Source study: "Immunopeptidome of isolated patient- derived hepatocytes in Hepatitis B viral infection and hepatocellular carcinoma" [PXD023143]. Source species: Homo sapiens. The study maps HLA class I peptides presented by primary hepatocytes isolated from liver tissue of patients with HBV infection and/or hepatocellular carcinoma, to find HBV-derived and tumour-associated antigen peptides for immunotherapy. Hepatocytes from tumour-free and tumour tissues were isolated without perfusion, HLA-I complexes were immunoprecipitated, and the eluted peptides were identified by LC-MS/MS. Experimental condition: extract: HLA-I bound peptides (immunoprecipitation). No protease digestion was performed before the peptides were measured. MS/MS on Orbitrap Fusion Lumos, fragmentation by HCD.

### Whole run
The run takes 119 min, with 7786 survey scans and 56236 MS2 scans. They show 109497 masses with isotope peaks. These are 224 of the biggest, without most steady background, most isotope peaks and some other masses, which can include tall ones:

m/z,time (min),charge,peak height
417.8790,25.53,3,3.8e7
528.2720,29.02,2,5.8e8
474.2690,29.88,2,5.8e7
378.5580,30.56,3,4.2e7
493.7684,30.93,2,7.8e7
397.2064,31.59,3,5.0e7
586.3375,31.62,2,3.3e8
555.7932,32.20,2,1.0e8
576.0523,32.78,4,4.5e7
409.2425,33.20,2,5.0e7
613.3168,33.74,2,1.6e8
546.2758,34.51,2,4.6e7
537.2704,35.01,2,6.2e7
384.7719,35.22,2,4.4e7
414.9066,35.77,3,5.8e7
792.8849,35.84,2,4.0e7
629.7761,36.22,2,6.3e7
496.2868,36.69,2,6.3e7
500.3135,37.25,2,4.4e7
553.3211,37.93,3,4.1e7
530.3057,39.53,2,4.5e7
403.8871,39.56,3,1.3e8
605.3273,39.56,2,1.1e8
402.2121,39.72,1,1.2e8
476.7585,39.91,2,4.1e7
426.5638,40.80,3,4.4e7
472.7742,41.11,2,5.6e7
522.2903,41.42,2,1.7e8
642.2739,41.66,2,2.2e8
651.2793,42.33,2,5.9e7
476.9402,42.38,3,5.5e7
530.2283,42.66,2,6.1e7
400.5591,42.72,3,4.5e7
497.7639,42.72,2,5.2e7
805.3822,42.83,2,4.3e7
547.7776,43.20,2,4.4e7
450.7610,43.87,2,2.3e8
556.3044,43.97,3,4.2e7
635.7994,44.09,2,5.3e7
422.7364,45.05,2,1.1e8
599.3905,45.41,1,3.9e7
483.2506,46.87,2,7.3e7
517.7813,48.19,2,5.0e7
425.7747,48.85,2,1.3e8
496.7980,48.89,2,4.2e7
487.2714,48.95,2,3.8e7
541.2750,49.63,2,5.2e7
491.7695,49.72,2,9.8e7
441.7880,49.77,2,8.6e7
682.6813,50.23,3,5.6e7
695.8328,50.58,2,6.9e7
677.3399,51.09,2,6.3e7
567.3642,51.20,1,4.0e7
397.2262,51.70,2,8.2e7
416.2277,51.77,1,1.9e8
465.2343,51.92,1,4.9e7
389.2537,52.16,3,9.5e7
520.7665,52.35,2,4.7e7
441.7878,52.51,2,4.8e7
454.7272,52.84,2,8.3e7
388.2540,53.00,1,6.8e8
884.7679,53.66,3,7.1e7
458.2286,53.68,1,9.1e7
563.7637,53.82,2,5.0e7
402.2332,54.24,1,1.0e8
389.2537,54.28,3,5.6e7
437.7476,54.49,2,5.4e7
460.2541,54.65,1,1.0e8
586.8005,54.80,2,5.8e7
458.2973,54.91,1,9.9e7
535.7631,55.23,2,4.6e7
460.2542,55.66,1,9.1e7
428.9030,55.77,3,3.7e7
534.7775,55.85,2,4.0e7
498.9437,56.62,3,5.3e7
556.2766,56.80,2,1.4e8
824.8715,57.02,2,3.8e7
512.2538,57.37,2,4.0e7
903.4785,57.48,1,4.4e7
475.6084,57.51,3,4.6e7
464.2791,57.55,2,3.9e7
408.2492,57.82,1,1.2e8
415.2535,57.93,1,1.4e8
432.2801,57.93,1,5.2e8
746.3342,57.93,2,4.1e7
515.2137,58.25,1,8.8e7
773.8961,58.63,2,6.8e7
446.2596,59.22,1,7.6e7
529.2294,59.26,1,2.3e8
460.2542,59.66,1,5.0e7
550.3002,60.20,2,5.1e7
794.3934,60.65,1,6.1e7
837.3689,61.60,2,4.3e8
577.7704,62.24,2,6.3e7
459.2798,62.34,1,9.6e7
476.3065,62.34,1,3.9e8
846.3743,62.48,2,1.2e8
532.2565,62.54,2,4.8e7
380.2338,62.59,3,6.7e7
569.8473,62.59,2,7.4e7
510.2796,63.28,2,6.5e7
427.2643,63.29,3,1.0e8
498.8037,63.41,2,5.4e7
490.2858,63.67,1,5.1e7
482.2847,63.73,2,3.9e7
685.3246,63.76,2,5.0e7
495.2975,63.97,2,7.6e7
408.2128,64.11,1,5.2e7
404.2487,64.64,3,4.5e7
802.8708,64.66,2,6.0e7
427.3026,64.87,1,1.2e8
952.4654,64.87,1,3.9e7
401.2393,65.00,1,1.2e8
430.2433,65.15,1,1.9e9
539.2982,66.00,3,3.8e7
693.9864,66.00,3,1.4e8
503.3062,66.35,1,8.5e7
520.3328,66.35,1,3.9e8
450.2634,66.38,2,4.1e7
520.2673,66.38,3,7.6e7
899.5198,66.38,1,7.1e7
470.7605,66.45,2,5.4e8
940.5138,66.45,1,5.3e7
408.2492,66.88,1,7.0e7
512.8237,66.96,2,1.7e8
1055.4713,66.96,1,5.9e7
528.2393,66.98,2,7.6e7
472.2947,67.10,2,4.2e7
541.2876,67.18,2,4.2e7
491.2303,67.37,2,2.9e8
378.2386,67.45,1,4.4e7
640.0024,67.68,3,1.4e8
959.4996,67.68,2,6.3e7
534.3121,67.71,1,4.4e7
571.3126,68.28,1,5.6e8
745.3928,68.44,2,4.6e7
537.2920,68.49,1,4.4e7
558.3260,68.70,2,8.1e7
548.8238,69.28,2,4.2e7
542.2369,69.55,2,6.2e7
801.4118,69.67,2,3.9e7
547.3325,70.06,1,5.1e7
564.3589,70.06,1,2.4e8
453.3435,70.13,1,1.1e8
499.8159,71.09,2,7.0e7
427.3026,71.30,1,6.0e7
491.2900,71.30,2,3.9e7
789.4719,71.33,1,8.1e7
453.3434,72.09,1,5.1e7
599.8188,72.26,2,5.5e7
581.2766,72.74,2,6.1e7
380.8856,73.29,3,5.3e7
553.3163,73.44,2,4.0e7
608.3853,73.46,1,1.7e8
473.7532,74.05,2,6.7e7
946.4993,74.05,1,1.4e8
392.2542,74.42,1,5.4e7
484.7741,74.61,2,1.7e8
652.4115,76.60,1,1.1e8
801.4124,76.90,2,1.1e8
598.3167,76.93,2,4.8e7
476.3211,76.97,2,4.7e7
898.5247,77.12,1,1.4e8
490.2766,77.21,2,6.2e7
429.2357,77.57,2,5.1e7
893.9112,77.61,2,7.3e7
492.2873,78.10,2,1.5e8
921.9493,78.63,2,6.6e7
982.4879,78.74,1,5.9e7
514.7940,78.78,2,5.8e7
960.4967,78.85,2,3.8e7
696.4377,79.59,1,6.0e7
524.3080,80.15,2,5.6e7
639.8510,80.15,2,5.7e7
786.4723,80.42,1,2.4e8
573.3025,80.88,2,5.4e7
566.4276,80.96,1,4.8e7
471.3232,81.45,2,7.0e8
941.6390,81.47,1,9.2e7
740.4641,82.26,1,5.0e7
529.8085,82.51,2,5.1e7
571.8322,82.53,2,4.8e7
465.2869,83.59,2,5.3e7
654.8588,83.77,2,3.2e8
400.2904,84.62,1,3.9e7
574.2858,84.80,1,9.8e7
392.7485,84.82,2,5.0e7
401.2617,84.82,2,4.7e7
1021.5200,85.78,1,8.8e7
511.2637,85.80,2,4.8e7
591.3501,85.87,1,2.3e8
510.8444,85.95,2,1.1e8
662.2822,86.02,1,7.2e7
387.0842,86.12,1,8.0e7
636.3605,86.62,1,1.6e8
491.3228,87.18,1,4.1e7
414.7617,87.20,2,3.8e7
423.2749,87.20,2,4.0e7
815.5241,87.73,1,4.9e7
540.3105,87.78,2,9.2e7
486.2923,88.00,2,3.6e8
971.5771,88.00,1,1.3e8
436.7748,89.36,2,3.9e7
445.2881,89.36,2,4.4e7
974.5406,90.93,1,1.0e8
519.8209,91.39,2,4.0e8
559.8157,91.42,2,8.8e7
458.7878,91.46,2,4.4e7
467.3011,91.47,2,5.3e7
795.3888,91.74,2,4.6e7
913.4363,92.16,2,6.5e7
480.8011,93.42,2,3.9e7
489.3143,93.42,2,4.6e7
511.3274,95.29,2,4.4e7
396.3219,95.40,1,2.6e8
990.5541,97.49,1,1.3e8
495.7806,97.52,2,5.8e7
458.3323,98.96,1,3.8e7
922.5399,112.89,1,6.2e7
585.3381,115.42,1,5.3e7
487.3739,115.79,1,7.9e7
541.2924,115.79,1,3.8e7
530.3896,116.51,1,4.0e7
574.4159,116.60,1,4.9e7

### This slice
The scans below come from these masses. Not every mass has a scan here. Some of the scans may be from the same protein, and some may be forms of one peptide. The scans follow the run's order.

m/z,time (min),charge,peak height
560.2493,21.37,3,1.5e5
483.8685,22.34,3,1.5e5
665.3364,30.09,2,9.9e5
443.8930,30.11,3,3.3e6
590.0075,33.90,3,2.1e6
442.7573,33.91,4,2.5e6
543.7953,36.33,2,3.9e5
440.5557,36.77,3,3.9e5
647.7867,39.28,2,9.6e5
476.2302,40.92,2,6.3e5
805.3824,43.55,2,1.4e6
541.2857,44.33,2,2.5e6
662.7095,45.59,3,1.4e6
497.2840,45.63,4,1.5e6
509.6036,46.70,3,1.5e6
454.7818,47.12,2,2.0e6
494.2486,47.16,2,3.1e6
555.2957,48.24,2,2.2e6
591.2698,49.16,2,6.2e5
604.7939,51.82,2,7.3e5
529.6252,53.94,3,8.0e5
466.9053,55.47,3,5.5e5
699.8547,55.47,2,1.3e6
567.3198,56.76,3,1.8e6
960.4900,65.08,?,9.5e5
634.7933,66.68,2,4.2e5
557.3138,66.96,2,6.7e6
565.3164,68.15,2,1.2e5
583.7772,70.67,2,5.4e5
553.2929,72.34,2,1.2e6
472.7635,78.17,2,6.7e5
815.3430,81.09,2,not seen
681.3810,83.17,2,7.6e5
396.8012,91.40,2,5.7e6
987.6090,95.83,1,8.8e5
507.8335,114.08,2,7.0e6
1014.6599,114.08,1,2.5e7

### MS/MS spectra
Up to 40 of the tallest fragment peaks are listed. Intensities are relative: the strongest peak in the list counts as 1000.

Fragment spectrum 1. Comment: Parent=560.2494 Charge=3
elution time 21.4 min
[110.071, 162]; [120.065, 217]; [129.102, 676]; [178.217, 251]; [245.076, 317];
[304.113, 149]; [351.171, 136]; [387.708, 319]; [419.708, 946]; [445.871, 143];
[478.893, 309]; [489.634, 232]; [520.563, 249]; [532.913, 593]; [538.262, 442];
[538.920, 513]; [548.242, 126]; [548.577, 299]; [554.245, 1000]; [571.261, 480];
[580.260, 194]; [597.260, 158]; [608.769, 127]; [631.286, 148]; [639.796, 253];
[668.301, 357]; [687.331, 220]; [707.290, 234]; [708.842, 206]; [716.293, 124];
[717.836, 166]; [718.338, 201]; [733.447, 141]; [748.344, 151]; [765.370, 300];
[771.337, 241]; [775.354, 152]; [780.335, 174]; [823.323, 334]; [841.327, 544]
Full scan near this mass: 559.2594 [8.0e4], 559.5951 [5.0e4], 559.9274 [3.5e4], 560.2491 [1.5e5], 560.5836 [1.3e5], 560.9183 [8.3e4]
Peaks accounted for: Imm-H 110.07, y1 120.07, b2 245.08, int. STD 304.11, y7-CH4SO²⁺ 387.71, y7²⁺ 419.71, y12³⁺ 445.87, y13³⁺ 478.89, prec-CH4SO³⁺ 538.92, prec-H2O³⁺ 554.25, y10²⁺ 571.26, y11²⁺ 639.80, y12²⁺ 668.30, b13-H2O²⁺ 707.29, b13²⁺ 716.29, y13²⁺ 717.84, y13²⁺+i 718.34, b14-H2O²⁺ 771.34, y14²⁺ 775.35, b14²⁺ 780.34, b8-H2O 823.32, b8 841.33
Interpretation: EDVGHSTDAREM(ox)SKT
Confidence: secure, 99%

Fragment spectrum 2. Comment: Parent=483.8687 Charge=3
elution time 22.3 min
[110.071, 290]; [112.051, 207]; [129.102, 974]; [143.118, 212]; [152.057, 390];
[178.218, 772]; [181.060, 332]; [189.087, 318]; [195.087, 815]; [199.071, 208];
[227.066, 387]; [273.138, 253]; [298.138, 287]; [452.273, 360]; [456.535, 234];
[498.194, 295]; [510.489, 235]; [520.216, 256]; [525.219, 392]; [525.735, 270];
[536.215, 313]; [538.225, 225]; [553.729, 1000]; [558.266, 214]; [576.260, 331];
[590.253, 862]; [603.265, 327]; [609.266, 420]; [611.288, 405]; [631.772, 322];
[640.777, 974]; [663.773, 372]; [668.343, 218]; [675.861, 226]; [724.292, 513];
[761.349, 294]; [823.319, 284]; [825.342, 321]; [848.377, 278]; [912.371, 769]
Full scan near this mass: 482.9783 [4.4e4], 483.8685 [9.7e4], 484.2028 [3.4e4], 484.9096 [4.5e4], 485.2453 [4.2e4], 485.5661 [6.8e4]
Compared with scan 1, the neutral mass is about 229.14 Da lighter. Shifted by that mass, divided by the ion's charge: that scan's y11²⁺ to 525.22 (y9²⁺ here), y12²⁺ to 553.73 (y10²⁺ here), y13²⁺ to 603.27 (y11²⁺ here).
Peaks accounted for: Imm-H 110.07, y2-CH4SO 189.09, int. GH 195.09, b2-H2O 227.07, b5-H2O 520.22, y9²⁺ 525.22, b10-H2O²⁺ 525.74, b5 538.23, y10²⁺ 553.73, b11-H2O²⁺ 590.25, y11²⁺ 603.27, y5 609.27, b12-H2O²⁺ 663.77, y6 724.29, b8-H2O 823.32, y7 825.34, y8-CH4SO 848.38, b9 912.37
Interpretation: EDVGHSTDAREM(ox)S
Confidence: secure, 99%

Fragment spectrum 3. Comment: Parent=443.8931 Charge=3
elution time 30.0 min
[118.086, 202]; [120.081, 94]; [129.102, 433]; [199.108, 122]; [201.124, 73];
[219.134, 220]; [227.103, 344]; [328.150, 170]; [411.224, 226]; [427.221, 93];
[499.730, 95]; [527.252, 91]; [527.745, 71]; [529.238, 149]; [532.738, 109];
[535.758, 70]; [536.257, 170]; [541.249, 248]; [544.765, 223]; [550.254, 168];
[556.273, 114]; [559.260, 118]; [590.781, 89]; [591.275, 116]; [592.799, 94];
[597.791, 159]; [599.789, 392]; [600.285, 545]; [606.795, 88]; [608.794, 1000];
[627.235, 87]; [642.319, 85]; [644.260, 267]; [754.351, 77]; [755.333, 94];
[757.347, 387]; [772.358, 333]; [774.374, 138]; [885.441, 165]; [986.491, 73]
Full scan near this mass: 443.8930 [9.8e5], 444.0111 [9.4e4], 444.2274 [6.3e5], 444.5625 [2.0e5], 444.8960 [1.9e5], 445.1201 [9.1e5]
Peaks accounted for: y1 118.09, int. PE-CO 199.11, y2-H2O 201.12, y2 219.13, int. PE 227.10, int. PET 328.15, y4-H2O 427.22, int. QRED 529.24, y9-H2O²⁺ 535.76, y9-NH3²⁺ 536.26, y9²⁺ 544.77, b9²⁺ 556.27, b10-H2O²⁺ 597.79, y10-H2O²⁺ 599.79, y10-NH3²⁺ 600.29, b10²⁺ 606.80, y10²⁺ 608.79, b5 642.32, b6 757.35, b7 885.44
Interpretation: IQREDDKPETV
Confidence: secure, 99%

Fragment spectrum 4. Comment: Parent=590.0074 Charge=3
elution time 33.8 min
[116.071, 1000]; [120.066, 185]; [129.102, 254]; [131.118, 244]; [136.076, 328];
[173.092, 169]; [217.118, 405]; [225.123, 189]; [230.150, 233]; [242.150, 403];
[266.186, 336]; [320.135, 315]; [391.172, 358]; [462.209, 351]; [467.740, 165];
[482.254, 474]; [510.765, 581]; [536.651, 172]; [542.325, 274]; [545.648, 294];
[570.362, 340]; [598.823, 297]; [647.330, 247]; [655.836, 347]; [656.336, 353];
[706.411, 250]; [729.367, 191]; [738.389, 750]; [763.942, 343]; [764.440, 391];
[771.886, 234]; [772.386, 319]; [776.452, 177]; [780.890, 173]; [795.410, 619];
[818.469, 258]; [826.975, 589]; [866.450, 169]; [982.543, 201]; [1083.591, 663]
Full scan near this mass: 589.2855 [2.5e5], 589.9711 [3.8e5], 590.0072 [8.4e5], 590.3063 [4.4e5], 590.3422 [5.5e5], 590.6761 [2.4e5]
Peaks accounted for: y1 116.07, y2 217.12, b2-NH3 225.12, b2 242.15, b5 570.36, y14²⁺ 763.94, y14²⁺+i 764.44, b14²⁺ 776.45, b15-NH3²⁺ 818.47, b15²⁺ 826.98, y10-H2O 1083.59
Interpretation: LQTKVPQRSQKASVTP
Confidence: probable, 90%

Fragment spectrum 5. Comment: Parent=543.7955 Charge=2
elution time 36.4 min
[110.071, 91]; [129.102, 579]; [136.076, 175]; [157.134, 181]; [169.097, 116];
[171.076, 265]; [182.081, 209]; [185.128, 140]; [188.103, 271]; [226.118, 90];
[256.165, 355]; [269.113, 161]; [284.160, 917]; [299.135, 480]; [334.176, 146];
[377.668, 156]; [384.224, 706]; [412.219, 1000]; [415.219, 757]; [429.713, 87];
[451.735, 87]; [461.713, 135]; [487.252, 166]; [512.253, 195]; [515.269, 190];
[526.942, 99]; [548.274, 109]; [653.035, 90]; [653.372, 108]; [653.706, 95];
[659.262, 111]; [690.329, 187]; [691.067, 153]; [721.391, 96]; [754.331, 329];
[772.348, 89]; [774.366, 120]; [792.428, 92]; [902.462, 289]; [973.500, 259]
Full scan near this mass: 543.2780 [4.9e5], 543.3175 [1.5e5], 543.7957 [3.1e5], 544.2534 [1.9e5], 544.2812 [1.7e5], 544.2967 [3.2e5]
Peaks accounted for: Imm-Y 136.08, a2 157.13, y1 182.08, b2 185.13, y2 269.11, y7²⁺ 451.74, y8²⁺ 487.25, y6 774.37, y7 902.46, y8 973.50
Interpretation: IAKKVYDSY
Confidence: secure, 99%

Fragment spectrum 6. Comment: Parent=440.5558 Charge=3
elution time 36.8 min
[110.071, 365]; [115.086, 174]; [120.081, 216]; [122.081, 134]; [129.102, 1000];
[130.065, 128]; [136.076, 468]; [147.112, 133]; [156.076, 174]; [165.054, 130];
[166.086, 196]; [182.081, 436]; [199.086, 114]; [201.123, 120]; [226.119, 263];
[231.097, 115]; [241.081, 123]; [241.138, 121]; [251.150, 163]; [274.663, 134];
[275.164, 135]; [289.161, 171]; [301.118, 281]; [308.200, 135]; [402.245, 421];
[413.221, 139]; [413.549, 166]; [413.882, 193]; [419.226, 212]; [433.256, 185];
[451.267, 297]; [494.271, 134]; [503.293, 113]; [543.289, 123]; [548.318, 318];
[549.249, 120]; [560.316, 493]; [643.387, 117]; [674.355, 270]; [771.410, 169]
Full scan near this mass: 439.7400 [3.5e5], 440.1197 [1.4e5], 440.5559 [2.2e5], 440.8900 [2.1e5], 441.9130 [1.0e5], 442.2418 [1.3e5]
Peaks accounted for: y2 289.16, y3 402.25, prec-CH4SO³⁺ 419.23, y4 503.29, y5-NH3 543.29, b4 549.25, y5 560.32, y6 674.36, y7 771.41
Interpretation: M(ox)WKSPNGTIRN
Confidence: secure, 99%

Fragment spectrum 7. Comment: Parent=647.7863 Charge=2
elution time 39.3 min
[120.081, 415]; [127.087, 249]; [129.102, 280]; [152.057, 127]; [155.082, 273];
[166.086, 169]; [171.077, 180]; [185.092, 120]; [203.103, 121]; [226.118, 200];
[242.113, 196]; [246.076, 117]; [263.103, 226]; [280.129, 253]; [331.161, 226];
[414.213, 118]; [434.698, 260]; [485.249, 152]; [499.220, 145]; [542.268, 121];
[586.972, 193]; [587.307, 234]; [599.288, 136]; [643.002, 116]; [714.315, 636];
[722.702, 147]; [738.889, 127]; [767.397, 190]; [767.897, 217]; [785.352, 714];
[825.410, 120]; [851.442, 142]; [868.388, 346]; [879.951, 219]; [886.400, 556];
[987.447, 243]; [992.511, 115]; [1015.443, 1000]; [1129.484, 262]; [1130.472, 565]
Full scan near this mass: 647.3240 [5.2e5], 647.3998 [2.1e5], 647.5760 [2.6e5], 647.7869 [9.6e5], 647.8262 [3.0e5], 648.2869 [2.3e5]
Peaks accounted for: Imm-F 120.08, y1 166.09, y2-NH3 263.10, y2 280.13, b3 414.21, b9-H2O²⁺ 434.70, b4 485.25, b10-H2O²⁺ 499.22, b5 542.27, b6 599.29, b7 714.32, b8 785.35, b9-H2O 868.39, b9 886.40, a10 987.45, b10 1015.44, b11 1129.48
Interpretation: REQAGGDATENF
Confidence: secure, 99%

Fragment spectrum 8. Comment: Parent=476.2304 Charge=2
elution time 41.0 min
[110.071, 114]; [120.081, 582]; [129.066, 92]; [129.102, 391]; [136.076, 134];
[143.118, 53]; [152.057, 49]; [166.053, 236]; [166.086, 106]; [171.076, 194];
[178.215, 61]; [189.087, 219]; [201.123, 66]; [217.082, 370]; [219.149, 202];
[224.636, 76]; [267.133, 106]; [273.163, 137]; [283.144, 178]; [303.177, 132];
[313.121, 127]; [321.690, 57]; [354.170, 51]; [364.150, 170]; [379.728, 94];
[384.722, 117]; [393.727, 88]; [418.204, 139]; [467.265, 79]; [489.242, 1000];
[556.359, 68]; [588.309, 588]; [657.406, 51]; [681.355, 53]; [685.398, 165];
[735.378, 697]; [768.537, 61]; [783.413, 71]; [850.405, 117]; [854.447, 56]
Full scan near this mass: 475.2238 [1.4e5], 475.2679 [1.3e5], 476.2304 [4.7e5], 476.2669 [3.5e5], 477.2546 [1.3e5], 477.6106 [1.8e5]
Peaks accounted for: Imm-F 120.08, y2-H2O 129.07, a2 189.09, b2 217.08, y3 303.18, b3 364.15, y4 418.20, y5 489.24, y6 588.31, y7 735.38, y8 850.41
Interpretation: TDFVADRAG
Confidence: secure, 99%

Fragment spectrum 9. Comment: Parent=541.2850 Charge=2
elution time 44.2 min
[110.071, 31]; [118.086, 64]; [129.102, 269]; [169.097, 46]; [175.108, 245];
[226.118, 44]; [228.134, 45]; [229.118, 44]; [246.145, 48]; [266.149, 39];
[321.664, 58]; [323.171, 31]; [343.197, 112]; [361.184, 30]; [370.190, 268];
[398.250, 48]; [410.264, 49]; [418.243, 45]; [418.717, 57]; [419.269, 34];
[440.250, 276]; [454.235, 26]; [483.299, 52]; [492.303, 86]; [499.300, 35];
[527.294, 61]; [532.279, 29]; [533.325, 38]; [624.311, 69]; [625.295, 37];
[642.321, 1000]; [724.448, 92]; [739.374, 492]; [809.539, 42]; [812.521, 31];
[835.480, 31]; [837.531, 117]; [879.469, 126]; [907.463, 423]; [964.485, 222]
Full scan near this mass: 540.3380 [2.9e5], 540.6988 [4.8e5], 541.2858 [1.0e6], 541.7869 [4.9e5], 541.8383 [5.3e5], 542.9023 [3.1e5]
Peaks accounted for: y1 118.09, int. PA 169.10, y2 175.11, int. PAG 226.12, y3-H2O 228.13, y3 246.15, int. PPA 266.15, b5²⁺ 321.66, int. PPAG 323.17, y4 343.20, b6-H2O²⁺ 361.18, b6²⁺ 370.19, b3 398.25, b7²⁺ 418.72, y5 440.25, b8²⁺ 454.24, a4 499.30, b4 527.29, prec-H2O²⁺ 532.28, b5-H2O 624.31, b5-NH3 625.30, b5 642.32, b6 739.37, a8 879.47, b8 907.46, b9 964.49
Interpretation: RLQEDPPAGV
Confidence: secure, 99%

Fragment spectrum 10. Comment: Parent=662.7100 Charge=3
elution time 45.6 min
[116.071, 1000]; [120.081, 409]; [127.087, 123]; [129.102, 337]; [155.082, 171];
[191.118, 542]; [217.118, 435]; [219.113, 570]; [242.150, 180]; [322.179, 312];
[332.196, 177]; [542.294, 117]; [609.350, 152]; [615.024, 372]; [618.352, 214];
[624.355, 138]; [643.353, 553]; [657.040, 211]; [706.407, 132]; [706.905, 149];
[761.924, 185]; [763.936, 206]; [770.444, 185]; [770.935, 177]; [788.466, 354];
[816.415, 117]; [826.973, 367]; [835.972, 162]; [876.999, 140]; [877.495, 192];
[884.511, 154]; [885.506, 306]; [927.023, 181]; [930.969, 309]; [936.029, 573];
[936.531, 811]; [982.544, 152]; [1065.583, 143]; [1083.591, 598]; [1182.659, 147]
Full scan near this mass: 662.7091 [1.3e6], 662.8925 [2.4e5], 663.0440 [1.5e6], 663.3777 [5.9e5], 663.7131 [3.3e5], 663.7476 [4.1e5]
Relative to scan 4, the neutral mass is about 218.11 Da heavier. The peaks in common include that scan's y1, y2 and y14²⁺. Shifted by that mass, divided by the ion's charge: scan 4's b5 to 788.47 (b7 here), b15²⁺ to 936.03 (b17²⁺ here).
Peaks accounted for: y1 116.07, Imm-F 120.08, a2 191.12, y2 217.12, b2 219.11, int. LQ 242.15, b3 332.20, y10-H2O²⁺ 542.29, prec-NH3³⁺ 657.04, y14²⁺ 763.94, b7 788.47, b15-H2O²⁺ 826.97, b15²⁺ 835.97, b16-NH3²⁺ 877.00, b16-NH3²⁺+i 877.50, y16²⁺ 884.51, b17-H2O²⁺ 927.02, b17²⁺ 936.03, b17²⁺+i 936.53, y10-H2O 1083.59
Interpretation: AFLQTKVPQRSQKASVTP
Confidence: probable, 90%

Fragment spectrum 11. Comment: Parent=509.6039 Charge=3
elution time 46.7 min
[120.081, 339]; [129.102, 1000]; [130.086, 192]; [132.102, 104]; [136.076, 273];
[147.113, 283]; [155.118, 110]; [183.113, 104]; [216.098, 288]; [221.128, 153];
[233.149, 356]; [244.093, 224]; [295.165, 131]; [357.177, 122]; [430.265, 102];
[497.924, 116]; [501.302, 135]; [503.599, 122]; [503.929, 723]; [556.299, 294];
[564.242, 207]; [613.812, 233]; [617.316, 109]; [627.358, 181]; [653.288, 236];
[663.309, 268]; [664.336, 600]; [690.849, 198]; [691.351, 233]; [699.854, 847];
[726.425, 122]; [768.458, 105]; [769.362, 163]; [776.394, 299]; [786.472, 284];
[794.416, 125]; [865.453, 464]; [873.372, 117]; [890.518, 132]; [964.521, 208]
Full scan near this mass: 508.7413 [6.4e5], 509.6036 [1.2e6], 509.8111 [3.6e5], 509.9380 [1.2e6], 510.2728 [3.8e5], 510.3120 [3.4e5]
Peaks accounted for: Imm-F 120.08, y1-H2O 129.10, y1-NH3 130.09, y1 147.11, b2-NH3 183.11, prec-H2O³⁺ 503.60, prec-NH3³⁺ 503.93, y10²⁺ 556.30, y11²⁺ 613.81, b12²⁺ 617.32, y12²⁺ 664.34, b13²⁺ 690.85, b13²⁺+i 691.35, y13²⁺ 699.85, y7 794.42, y8 865.45, y9 964.52
Interpretation: KATDFVADRAGTFK
Confidence: secure, 99%
Apparently also in the isolation window: NELVSTHGY (2+, m/z 510.24): b2 244.09, b3 357.18, y5 564.24, y6 663.31, y7 776.39

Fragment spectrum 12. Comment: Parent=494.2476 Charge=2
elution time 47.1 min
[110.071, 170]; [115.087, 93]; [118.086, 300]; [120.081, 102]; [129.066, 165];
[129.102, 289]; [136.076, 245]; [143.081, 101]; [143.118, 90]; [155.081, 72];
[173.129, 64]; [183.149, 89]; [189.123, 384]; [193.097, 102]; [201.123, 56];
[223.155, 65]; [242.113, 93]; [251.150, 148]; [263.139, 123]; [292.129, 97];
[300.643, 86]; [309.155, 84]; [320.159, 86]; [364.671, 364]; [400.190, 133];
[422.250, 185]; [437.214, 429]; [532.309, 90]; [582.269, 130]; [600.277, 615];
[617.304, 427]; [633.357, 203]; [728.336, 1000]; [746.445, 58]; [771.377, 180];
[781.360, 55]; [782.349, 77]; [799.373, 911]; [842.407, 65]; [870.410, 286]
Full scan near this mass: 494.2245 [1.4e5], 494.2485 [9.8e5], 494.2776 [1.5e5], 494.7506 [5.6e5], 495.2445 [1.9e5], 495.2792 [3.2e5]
Peaks accounted for: Imm-H 110.07, int. AA-CO 115.09, y1 118.09, Imm-Y 136.08, int. AA 143.08, y2 189.12, a2 223.16, b2 251.15, int. YQ 292.13, b5²⁺ 300.64, b6²⁺ 364.67, b7²⁺ 400.19, b4 437.21, b5-H2O 582.27, b5 600.28, b6 728.34, a7 771.38, b7-H2O 781.36, b7-NH3 782.35, b7 799.37, b8 870.41
Interpretation: HLGEYQAAV
Confidence: secure, 99%

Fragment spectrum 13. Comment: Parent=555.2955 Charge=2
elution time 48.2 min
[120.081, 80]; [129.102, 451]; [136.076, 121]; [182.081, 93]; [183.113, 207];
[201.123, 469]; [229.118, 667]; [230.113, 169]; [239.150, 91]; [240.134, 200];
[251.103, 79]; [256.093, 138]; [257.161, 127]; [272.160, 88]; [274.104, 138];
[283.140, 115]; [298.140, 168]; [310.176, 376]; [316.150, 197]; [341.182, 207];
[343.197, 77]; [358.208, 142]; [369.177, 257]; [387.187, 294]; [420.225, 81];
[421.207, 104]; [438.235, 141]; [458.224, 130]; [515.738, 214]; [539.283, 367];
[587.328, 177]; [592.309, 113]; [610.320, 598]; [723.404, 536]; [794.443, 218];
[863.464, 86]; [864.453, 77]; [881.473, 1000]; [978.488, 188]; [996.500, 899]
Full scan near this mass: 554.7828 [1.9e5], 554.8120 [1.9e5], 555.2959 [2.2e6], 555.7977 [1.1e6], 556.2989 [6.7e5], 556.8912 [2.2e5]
Peaks accounted for: Imm-Y 136.08, y1 182.08, a2 201.12, b2 229.12, int. TQ 230.11, int. DSA-H2O 256.09, int. QK 257.16, int. SAL 272.16, int. DSA 274.10, b3-H2O 298.14, y2 310.18, b3 316.15, int. SALA 343.20, int. TQK 358.21, b4-H2O 369.18, b4 387.19, y3-H2O 420.23, y3-NH3 421.21, y3 438.24, y4 539.28, y5-H2O 592.31, y5 610.32, y6 723.40, y7 794.44, y8-H2O 863.46, y8-NH3 864.45, y8 881.47, y9-H2O 978.49, y9 996.50
Interpretation: IDSALATQKY
Confidence: secure, 99%

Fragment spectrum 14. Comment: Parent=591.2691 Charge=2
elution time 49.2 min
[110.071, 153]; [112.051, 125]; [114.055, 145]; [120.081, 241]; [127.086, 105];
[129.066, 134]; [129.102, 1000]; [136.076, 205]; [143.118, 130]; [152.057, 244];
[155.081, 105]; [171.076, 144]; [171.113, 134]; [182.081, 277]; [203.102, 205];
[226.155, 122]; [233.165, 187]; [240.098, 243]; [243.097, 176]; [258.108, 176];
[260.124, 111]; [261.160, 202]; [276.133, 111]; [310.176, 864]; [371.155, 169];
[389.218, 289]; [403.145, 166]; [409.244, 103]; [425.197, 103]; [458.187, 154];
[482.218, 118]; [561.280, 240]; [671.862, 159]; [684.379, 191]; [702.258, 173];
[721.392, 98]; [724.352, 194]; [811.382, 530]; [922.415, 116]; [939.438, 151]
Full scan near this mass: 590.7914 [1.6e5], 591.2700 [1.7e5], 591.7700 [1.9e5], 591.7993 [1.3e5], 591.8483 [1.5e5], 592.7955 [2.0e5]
Peaks accounted for: b1 114.06, Imm-Y 136.08, y1 182.08, b2 243.10, y2 310.18, b3 371.16, int. SDEA 403.15, y3 409.24, b4 458.19, b6 702.26, y6 724.35, y7 811.38, y8-NH3 922.42, y8 939.44
Interpretation: (ac)-AEQSDEAVKY
Confidence: secure, 99%

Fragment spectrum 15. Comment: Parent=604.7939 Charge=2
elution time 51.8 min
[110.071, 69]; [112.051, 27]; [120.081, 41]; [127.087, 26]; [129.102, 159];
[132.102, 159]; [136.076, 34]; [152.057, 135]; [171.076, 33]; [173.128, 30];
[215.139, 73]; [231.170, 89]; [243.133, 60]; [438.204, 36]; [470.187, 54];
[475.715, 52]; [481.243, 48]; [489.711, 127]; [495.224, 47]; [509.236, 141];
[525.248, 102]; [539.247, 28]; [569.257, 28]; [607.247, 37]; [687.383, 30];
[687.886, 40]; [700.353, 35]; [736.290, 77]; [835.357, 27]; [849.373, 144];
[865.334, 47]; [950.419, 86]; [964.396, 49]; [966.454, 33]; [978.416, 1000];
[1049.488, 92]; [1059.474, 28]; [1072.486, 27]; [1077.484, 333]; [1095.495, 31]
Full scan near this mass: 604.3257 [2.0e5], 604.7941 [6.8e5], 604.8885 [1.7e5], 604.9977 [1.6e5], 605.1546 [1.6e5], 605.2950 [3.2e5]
Peaks accounted for: Imm-H 110.07, y1 132.10, a2 215.14, y2 231.17, b2 243.13, int. PGGEE 470.19, a4 481.24, b9²⁺ 489.71, b4 509.24, b10²⁺ 539.25, int. PGGEEV 569.26, y7 700.35, b8 849.37, a9 950.42, y9 966.45, b9 978.42, a10 1049.49, b10-H2O 1059.47, b10 1077.48, y10 1095.50
Interpretation: LEEHPGGEEVL
Confidence: secure, 99%

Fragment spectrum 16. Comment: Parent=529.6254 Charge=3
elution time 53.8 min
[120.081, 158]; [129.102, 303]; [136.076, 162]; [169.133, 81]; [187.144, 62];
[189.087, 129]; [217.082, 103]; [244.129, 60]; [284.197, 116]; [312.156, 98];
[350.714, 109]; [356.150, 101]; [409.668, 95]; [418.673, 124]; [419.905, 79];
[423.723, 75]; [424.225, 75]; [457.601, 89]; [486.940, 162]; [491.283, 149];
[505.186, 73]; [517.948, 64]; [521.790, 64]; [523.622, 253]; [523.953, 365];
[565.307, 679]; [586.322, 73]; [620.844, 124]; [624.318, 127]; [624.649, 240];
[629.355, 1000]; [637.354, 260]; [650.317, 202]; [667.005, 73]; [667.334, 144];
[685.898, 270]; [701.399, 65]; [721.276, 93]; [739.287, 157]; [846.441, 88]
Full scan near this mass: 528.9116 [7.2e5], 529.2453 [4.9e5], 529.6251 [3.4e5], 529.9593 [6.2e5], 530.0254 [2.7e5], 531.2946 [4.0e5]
Peaks accounted for: a2 189.09, b2 217.08, b3-H2O 312.16, y6²⁺ 350.71, y11³⁺ 419.91, y12³⁺ 457.60, y13³⁺ 491.28, y9²⁺ 521.79, prec-H2O³⁺ 523.62, prec-NH3³⁺ 523.95, y10²⁺ 565.31, y11-NH3²⁺ 620.84, y11²⁺ 629.36, y12²⁺ 685.90
Interpretation: DTIKSNLDRALGRQ
Confidence: probable, 90%

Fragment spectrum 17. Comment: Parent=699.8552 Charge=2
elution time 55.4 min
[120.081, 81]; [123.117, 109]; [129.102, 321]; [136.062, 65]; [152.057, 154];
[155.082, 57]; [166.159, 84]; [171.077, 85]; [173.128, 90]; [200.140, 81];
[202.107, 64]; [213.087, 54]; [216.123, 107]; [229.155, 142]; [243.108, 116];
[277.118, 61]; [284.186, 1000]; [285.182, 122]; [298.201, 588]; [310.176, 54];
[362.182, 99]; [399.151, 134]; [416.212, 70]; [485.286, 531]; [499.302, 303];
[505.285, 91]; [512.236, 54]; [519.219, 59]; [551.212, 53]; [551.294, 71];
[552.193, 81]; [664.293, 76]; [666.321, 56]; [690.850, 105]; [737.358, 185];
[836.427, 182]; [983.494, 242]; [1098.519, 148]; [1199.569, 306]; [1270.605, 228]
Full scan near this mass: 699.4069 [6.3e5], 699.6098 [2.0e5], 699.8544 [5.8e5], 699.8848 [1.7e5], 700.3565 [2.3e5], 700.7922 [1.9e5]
Relative to scan 11, the neutral mass is about 128.09 Da lighter. Shifted by that mass: scan 11's y7 to 666.32 (y6 here), y8 to 737.36 (y7 here), y9 to 836.43 (y8 here).
Peaks accounted for: Imm-F 120.08, b2 200.14, b4 416.21, y5 551.29, y6 666.32, prec-H2O²⁺ 690.85, y7 737.36, y8 836.43, y9 983.49, y10 1098.52, y11 1199.57, y12 1270.61
Interpretation: KATDFVADRAGTF
Confidence: secure, 99%

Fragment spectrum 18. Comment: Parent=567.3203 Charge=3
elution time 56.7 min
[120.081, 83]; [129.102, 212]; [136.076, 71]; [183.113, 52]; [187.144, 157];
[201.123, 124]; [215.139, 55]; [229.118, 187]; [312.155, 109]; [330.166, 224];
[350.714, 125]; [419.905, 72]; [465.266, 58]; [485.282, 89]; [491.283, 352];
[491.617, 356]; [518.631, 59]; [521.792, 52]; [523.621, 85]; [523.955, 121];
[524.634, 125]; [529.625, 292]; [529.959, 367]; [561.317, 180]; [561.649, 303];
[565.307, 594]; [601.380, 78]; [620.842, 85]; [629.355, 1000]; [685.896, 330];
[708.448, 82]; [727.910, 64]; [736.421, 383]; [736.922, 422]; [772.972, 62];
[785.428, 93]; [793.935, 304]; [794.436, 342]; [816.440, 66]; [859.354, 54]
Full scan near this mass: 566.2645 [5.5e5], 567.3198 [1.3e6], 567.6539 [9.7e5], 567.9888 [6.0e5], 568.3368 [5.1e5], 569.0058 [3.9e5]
Compared with scan 16, the neutral mass is about 113.08 Da heavier. Shared peaks include scan 16's y6²⁺, y9²⁺, y10²⁺, y11²⁺, y12²⁺ and y13³⁺. Moved by the same mass: scan 16's b2 to 330.17 (b3 here).
Peaks accounted for: int. TI-CO 187.14, a2 201.12, int. TI 215.14, b2 229.12, b3-H2O 312.16, b3 330.17, y6²⁺ 350.71, y13³⁺ 491.28, y13³⁺+i 491.62, y9²⁺ 521.79, y14³⁺ 529.63, y14³⁺+i 529.96, prec-H2O³⁺ 561.32, prec-NH3³⁺ 561.65, y10²⁺ 565.31, y11-NH3²⁺ 620.84, y11²⁺ 629.36, y12²⁺ 685.90, y13-NH3²⁺ 727.91, y13²⁺ 736.42, y13²⁺+i 736.92, y14-NH3²⁺ 785.43, y14²⁺ 793.94, y14²⁺+i 794.44
Interpretation: LDTIKSNLDRALGRQ
Confidence: secure, 99%

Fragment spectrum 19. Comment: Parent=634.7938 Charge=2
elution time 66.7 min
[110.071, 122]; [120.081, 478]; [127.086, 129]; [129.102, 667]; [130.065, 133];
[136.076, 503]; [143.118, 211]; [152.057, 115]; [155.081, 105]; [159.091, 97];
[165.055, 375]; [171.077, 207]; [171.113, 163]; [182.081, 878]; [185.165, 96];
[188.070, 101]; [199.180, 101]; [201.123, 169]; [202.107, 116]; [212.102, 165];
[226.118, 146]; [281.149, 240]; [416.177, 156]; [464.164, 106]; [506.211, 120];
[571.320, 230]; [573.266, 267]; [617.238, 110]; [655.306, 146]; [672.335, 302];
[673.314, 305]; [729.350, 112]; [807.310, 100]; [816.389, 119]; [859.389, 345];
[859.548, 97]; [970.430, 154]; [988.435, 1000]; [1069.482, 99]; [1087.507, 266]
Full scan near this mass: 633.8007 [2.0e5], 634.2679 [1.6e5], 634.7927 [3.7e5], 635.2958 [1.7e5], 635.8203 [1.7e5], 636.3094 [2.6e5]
Peaks accounted for: Imm-Y 136.08, Imm-W 159.09, y1 182.08, y2 281.15, b5 416.18, int. KEWE 573.27, b7-H2O 655.31, b7 673.31, b8 859.39, b9-H2O 970.43, b9 988.44, b10 1087.51
Interpretation: DGSGVKEWEVY
Confidence: probable, 95%

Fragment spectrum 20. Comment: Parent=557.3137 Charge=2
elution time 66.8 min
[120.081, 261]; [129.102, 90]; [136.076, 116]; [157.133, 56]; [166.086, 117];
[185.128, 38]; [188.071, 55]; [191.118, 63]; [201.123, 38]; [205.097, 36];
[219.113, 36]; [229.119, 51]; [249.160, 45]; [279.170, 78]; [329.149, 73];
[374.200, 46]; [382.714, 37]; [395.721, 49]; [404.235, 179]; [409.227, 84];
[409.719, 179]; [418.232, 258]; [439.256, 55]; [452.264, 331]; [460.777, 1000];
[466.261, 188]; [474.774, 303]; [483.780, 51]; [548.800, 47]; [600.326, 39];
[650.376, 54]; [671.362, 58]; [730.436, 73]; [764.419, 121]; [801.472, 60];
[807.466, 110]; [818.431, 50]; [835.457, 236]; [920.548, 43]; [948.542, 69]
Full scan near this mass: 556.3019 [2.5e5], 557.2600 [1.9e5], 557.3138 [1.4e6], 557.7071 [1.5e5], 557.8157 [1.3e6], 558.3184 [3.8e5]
Peaks accounted for: Imm-F 120.08, int. AL-CO 157.13, y1 166.09, int. AL 185.13, a2 191.12, b2 219.11, y2 279.17, b6-NH3²⁺ 374.20, b6²⁺ 382.71, b7-H2O²⁺ 409.23, b7-NH3²⁺ 409.72, b7²⁺ 418.23, b8-NH3²⁺ 466.26, b8²⁺ 474.77, y8²⁺ 483.78, prec-NH3²⁺ 548.80, b5 650.38, b6 764.42, a7 807.47, b7-NH3 818.43, b7 835.46, a8 920.55, b8 948.54
Interpretation: FARKFNALF
Confidence: secure, 99%

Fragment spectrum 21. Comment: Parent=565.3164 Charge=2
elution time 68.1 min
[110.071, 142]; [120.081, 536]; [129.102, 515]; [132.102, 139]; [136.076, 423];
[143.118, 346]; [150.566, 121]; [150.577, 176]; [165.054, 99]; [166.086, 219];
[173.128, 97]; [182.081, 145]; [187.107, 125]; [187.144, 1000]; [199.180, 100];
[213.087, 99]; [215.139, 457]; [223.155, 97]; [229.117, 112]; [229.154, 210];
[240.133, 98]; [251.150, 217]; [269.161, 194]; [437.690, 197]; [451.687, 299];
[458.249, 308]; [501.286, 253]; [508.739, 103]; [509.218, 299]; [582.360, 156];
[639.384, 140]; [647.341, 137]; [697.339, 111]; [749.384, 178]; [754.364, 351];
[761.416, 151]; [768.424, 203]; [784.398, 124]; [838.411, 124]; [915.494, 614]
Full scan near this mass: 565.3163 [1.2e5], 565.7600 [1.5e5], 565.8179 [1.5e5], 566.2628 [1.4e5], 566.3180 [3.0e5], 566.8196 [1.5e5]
Peaks accounted for: Imm-H 110.07, Imm-F 120.08, y1 132.10, a2 187.14, b2 215.14, y2-H2O 251.15, y2 269.16, y7²⁺ 458.25, y5 639.38, y6 768.42, y7 915.49
Interpretation: TLFEEKIHL
Confidence: secure, 99%

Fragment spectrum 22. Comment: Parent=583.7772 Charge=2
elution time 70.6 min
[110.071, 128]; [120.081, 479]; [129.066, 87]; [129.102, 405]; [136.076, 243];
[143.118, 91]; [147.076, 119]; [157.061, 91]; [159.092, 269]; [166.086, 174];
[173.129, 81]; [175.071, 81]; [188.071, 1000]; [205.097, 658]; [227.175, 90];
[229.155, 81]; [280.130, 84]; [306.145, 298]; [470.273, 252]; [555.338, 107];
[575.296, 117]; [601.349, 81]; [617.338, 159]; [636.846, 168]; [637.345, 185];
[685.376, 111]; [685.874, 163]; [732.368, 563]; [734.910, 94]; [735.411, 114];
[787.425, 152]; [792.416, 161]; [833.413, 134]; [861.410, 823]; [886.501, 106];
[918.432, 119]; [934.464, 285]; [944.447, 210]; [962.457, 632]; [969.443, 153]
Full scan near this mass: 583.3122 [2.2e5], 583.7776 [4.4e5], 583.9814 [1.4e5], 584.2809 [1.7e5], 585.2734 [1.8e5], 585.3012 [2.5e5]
Peaks accounted for: Imm-F 120.08, Imm-W 159.09, y1 205.10, y2 306.15, b4 470.27, b5 617.34, b6 732.37, a7 833.41, b7 861.41, a8 934.46, b8-H2O 944.45, b8 962.46
Interpretation: RVVDFDETW
Confidence: secure, 99%

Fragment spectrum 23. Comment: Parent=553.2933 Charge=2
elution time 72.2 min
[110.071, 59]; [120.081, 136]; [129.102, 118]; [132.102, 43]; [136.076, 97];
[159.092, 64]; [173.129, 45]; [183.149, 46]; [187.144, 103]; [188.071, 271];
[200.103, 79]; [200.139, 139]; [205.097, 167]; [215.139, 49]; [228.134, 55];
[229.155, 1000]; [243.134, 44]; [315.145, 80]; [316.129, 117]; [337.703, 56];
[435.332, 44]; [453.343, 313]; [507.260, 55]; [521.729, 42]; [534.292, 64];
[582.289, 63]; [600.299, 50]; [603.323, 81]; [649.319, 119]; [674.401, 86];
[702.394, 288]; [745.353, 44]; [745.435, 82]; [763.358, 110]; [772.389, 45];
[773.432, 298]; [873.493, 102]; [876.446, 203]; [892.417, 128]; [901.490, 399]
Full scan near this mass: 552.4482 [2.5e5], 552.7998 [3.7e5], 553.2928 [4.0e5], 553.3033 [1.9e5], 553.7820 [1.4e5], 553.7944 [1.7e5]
Peaks accounted for: Imm-F 120.08, Imm-W 159.09, y1 205.10, y2-H2O 315.15, y2-NH3 316.13, b5 603.32, a6 674.40, b6 702.39, a7 745.44, b7 773.43, a8 873.49, b8 901.49
Interpretation: FARDLVAQW
Confidence: secure, 99%

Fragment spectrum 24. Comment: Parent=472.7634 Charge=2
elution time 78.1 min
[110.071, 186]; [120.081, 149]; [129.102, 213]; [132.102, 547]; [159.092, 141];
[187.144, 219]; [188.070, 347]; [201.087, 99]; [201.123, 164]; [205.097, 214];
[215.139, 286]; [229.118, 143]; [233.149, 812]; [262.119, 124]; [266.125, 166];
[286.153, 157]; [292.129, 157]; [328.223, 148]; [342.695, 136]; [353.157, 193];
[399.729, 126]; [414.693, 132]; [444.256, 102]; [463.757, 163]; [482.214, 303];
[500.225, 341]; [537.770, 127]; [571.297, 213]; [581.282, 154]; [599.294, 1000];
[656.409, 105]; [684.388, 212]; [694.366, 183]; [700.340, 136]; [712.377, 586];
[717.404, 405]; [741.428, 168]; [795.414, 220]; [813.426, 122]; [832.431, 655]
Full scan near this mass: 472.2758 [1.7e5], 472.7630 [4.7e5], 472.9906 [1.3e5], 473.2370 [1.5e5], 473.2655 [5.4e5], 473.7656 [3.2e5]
Peaks accounted for: Imm-H 110.07, Imm-F 120.08, y1 132.10, y2-H2O 215.14, y2 233.15, b3 266.13, y3-H2O 328.22, b4 353.16, y7-H2O²⁺ 399.73, y8²⁺ 444.26, prec-H2O²⁺ 463.76, b5-H2O 482.21, b5 500.23, a6 571.30, b6-H2O 581.28, b6 599.29, a7 684.39, b7-H2O 694.37, b7 712.38, b8-H2O 795.41, b8 813.43
Interpretation: GAHSFVLTL
Confidence: secure, 98%

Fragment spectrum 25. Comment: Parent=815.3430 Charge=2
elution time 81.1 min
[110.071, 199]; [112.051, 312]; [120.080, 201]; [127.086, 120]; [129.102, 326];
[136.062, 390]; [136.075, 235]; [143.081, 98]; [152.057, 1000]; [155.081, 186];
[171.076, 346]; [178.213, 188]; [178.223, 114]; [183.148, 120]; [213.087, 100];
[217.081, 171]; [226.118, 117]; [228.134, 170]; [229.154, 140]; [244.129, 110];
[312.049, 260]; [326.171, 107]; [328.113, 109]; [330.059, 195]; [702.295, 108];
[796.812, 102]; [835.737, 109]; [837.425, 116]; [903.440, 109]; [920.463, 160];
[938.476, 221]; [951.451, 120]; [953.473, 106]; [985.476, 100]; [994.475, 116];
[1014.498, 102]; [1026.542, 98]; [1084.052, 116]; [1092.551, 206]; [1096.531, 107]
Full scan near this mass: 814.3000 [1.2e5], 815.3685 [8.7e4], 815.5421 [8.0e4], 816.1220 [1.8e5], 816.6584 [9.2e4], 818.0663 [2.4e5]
Peaks accounted for: -
Interpretation: none found

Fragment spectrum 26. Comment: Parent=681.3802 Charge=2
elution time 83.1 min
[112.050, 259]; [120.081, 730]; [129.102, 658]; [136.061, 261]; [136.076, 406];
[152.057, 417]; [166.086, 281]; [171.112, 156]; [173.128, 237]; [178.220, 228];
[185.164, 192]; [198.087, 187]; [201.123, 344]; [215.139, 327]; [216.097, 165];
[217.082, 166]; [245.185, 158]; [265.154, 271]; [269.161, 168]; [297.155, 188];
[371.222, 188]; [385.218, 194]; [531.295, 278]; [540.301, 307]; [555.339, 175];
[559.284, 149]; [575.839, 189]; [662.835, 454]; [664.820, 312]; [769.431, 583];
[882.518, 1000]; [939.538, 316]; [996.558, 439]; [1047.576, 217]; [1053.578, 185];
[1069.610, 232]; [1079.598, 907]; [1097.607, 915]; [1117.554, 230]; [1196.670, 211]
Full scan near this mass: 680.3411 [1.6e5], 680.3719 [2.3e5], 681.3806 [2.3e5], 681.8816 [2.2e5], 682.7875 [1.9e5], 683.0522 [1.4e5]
Peaks accounted for: Imm-F 120.08, y1 166.09, int. LG 171.11, int. TV-CO 173.13, int. GGT-H2O 198.09, int. TV 201.12, int. TI 215.14, int. GGT 216.10, y2 265.15, b7²⁺ 385.22, b11-H2O²⁺ 540.30, b7 769.43, b8 882.52, b9 939.54, b10 996.56, a11 1069.61, b11-H2O 1079.60, b11 1097.61, b12 1196.67
Interpretation: NGTIRNILGGTVF
Confidence: secure, 98%

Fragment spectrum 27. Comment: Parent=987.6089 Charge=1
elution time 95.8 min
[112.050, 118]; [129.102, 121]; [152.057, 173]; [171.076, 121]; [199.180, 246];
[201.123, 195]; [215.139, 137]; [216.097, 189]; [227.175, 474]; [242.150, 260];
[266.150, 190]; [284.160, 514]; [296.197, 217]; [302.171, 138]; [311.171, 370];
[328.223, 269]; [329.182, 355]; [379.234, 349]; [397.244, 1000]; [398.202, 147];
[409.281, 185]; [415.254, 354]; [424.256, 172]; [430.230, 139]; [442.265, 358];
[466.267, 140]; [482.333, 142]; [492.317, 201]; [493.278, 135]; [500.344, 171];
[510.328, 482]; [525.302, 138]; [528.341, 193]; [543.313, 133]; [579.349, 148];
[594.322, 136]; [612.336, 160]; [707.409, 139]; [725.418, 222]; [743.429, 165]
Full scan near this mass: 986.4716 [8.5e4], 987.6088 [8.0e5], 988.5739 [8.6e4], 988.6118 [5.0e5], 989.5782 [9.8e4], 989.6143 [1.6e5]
Peaks accounted for: b2 201.12, y2-H2O 227.18, b3 302.17, int. ITN-H2O 311.17, int. TLI 328.22, int. ITN 329.18, b4-H2O 397.24, b4 415.25, y4-H2O 442.27, a5 500.34, b5-H2O 510.33, b5 528.34, b7-H2O 725.42, b7 743.43
Interpretation: ISTLITNLI
Confidence: uncertain, 55%
Alternative assignments: ILTSIQSLL (outside chance, 35%)
The fragments do not clearly separate these candidates.

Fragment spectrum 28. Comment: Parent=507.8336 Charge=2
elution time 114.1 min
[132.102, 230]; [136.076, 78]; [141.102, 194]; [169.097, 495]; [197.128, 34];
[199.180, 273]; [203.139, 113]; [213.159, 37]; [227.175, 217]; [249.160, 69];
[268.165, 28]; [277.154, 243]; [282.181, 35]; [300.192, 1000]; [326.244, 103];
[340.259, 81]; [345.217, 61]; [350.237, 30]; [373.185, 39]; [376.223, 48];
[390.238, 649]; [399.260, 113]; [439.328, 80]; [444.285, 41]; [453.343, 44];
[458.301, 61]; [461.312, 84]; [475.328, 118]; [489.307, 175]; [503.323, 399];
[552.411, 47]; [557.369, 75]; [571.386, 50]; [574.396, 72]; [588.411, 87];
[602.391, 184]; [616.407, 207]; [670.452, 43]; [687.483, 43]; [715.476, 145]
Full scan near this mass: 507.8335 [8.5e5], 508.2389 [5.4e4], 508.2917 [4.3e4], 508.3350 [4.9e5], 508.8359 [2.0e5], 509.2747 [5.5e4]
Peaks accounted for: y1 132.10, Imm-Y 136.08, int. PA-CO 141.10, int. PA 169.10, int. VP 197.13, a2 199.18, y2 203.14, int. LV 213.16, b2 227.18, int. LY-CO 249.16, int. VPA 268.17, int. LY 277.15, y3-H2O 282.18, y3 300.19, int. LLV 326.24, b3 390.24, y4 399.26, a4 475.33, int. YLLV 489.31, b4 503.32, a5 588.41, b5 616.41, a6 687.48, b6 715.48
Interpretation: LLYLLVPAL
Confidence: secure, 99%

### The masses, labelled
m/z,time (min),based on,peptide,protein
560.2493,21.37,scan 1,EDVGHSTDAREM(ox)SKT,CYB5A
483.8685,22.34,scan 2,EDVGHSTDAREM(ox)S,CYB5A
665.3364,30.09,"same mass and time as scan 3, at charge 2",IQREDDKPETV,AK3
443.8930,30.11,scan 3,IQREDDKPETV,AK3
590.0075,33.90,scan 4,LQTKVPQRSQKASVTP,AK3
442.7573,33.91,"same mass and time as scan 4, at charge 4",LQTKVPQRSQKASVTP,AK3
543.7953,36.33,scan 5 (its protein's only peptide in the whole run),IAKKVYDSY,P2RY13 (rests on one peptide)
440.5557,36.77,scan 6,M(ox)WKSPNGTIRN,IDH2 (or a close relative)
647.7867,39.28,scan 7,REQAGGDATENF,CYB5A
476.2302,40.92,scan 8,TDFVADRAG,IDH2
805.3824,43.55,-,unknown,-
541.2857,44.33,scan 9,RLQEDPPAGV,UBE2A
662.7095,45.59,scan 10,AFLQTKVPQRSQKASVTP,AK3
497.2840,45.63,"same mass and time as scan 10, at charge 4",AFLQTKVPQRSQKASVTP,AK3
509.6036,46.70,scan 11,KATDFVADRAGTFK,IDH2
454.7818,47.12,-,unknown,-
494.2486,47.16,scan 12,HLGEYQAAV,CLTC (or a close relative)
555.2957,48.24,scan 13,IDSALATQKY,IDH2
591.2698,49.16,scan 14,(ac)-AEQSDEAVKY,CYB5A
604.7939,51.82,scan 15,LEEHPGGEEVL,CYB5A
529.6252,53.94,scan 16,DTIKSNLDRALGRQ,IDH2
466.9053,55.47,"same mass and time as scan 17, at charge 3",KATDFVADRAGTF,IDH2
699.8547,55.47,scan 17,KATDFVADRAGTF,IDH2
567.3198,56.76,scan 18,LDTIKSNLDRALGRQ,IDH2
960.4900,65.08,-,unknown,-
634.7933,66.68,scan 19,DGSGVKEWEVY,IDH2
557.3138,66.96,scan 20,FARKFNALF,CLTC
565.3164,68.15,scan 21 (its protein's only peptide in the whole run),TLFEEKIHL,GCLC (rests on one peptide)
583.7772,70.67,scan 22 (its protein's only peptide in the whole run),RVVDFDETW,CUL2 (rests on one peptide)
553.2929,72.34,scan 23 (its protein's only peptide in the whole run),FARDLVAQW,ELOA (rests on one peptide)
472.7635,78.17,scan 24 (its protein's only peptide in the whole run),GAHSFVLTL,HERC4 (rests on one peptide)
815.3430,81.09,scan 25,unknown,-
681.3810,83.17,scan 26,NGTIRNILGGTVF,IDH2 (or a close relative)
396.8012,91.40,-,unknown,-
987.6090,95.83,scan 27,ISTLITNLI (uncertain),-
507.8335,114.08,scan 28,LLYLLVPAL,C1R
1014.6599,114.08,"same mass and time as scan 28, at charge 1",LLYLLVPAL,C1R

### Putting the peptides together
- Scans 1, 2, 7, 14 and 15: 5 peptides of Cytochrome b5 (CYB5A, P00167). These scans cover residues 2-11 and 41-78 of its 134 residues.
- Scans 3, 4 and 10: 3 peptides of GTP:AMP phosphotransferase AK3, mitochondrial (AK3, Q9UIJ7). These scans cover residues 159-169 and 210-227 of its 227 residues.
- Scans 6, 8, 11, 13, 16, 17, 18, 19 and 26: 9 peptides of Isocitrate dehydrogenase [NADP], mitochondrial (IDH2, P48735). These scans cover residues 98-107, 131-148, 180-193, 200-210 and 438-452 of its 452 residues. 2 of the peptides could also come from a close relative.
- Scans 12 and 20: 2 peptides of Clathrin heavy chain 1 (CLTC, Q00610). These scans cover residues 364-372 and 1233-1241 of its 1675 residues. 1 of the peptides could also come from a close relative.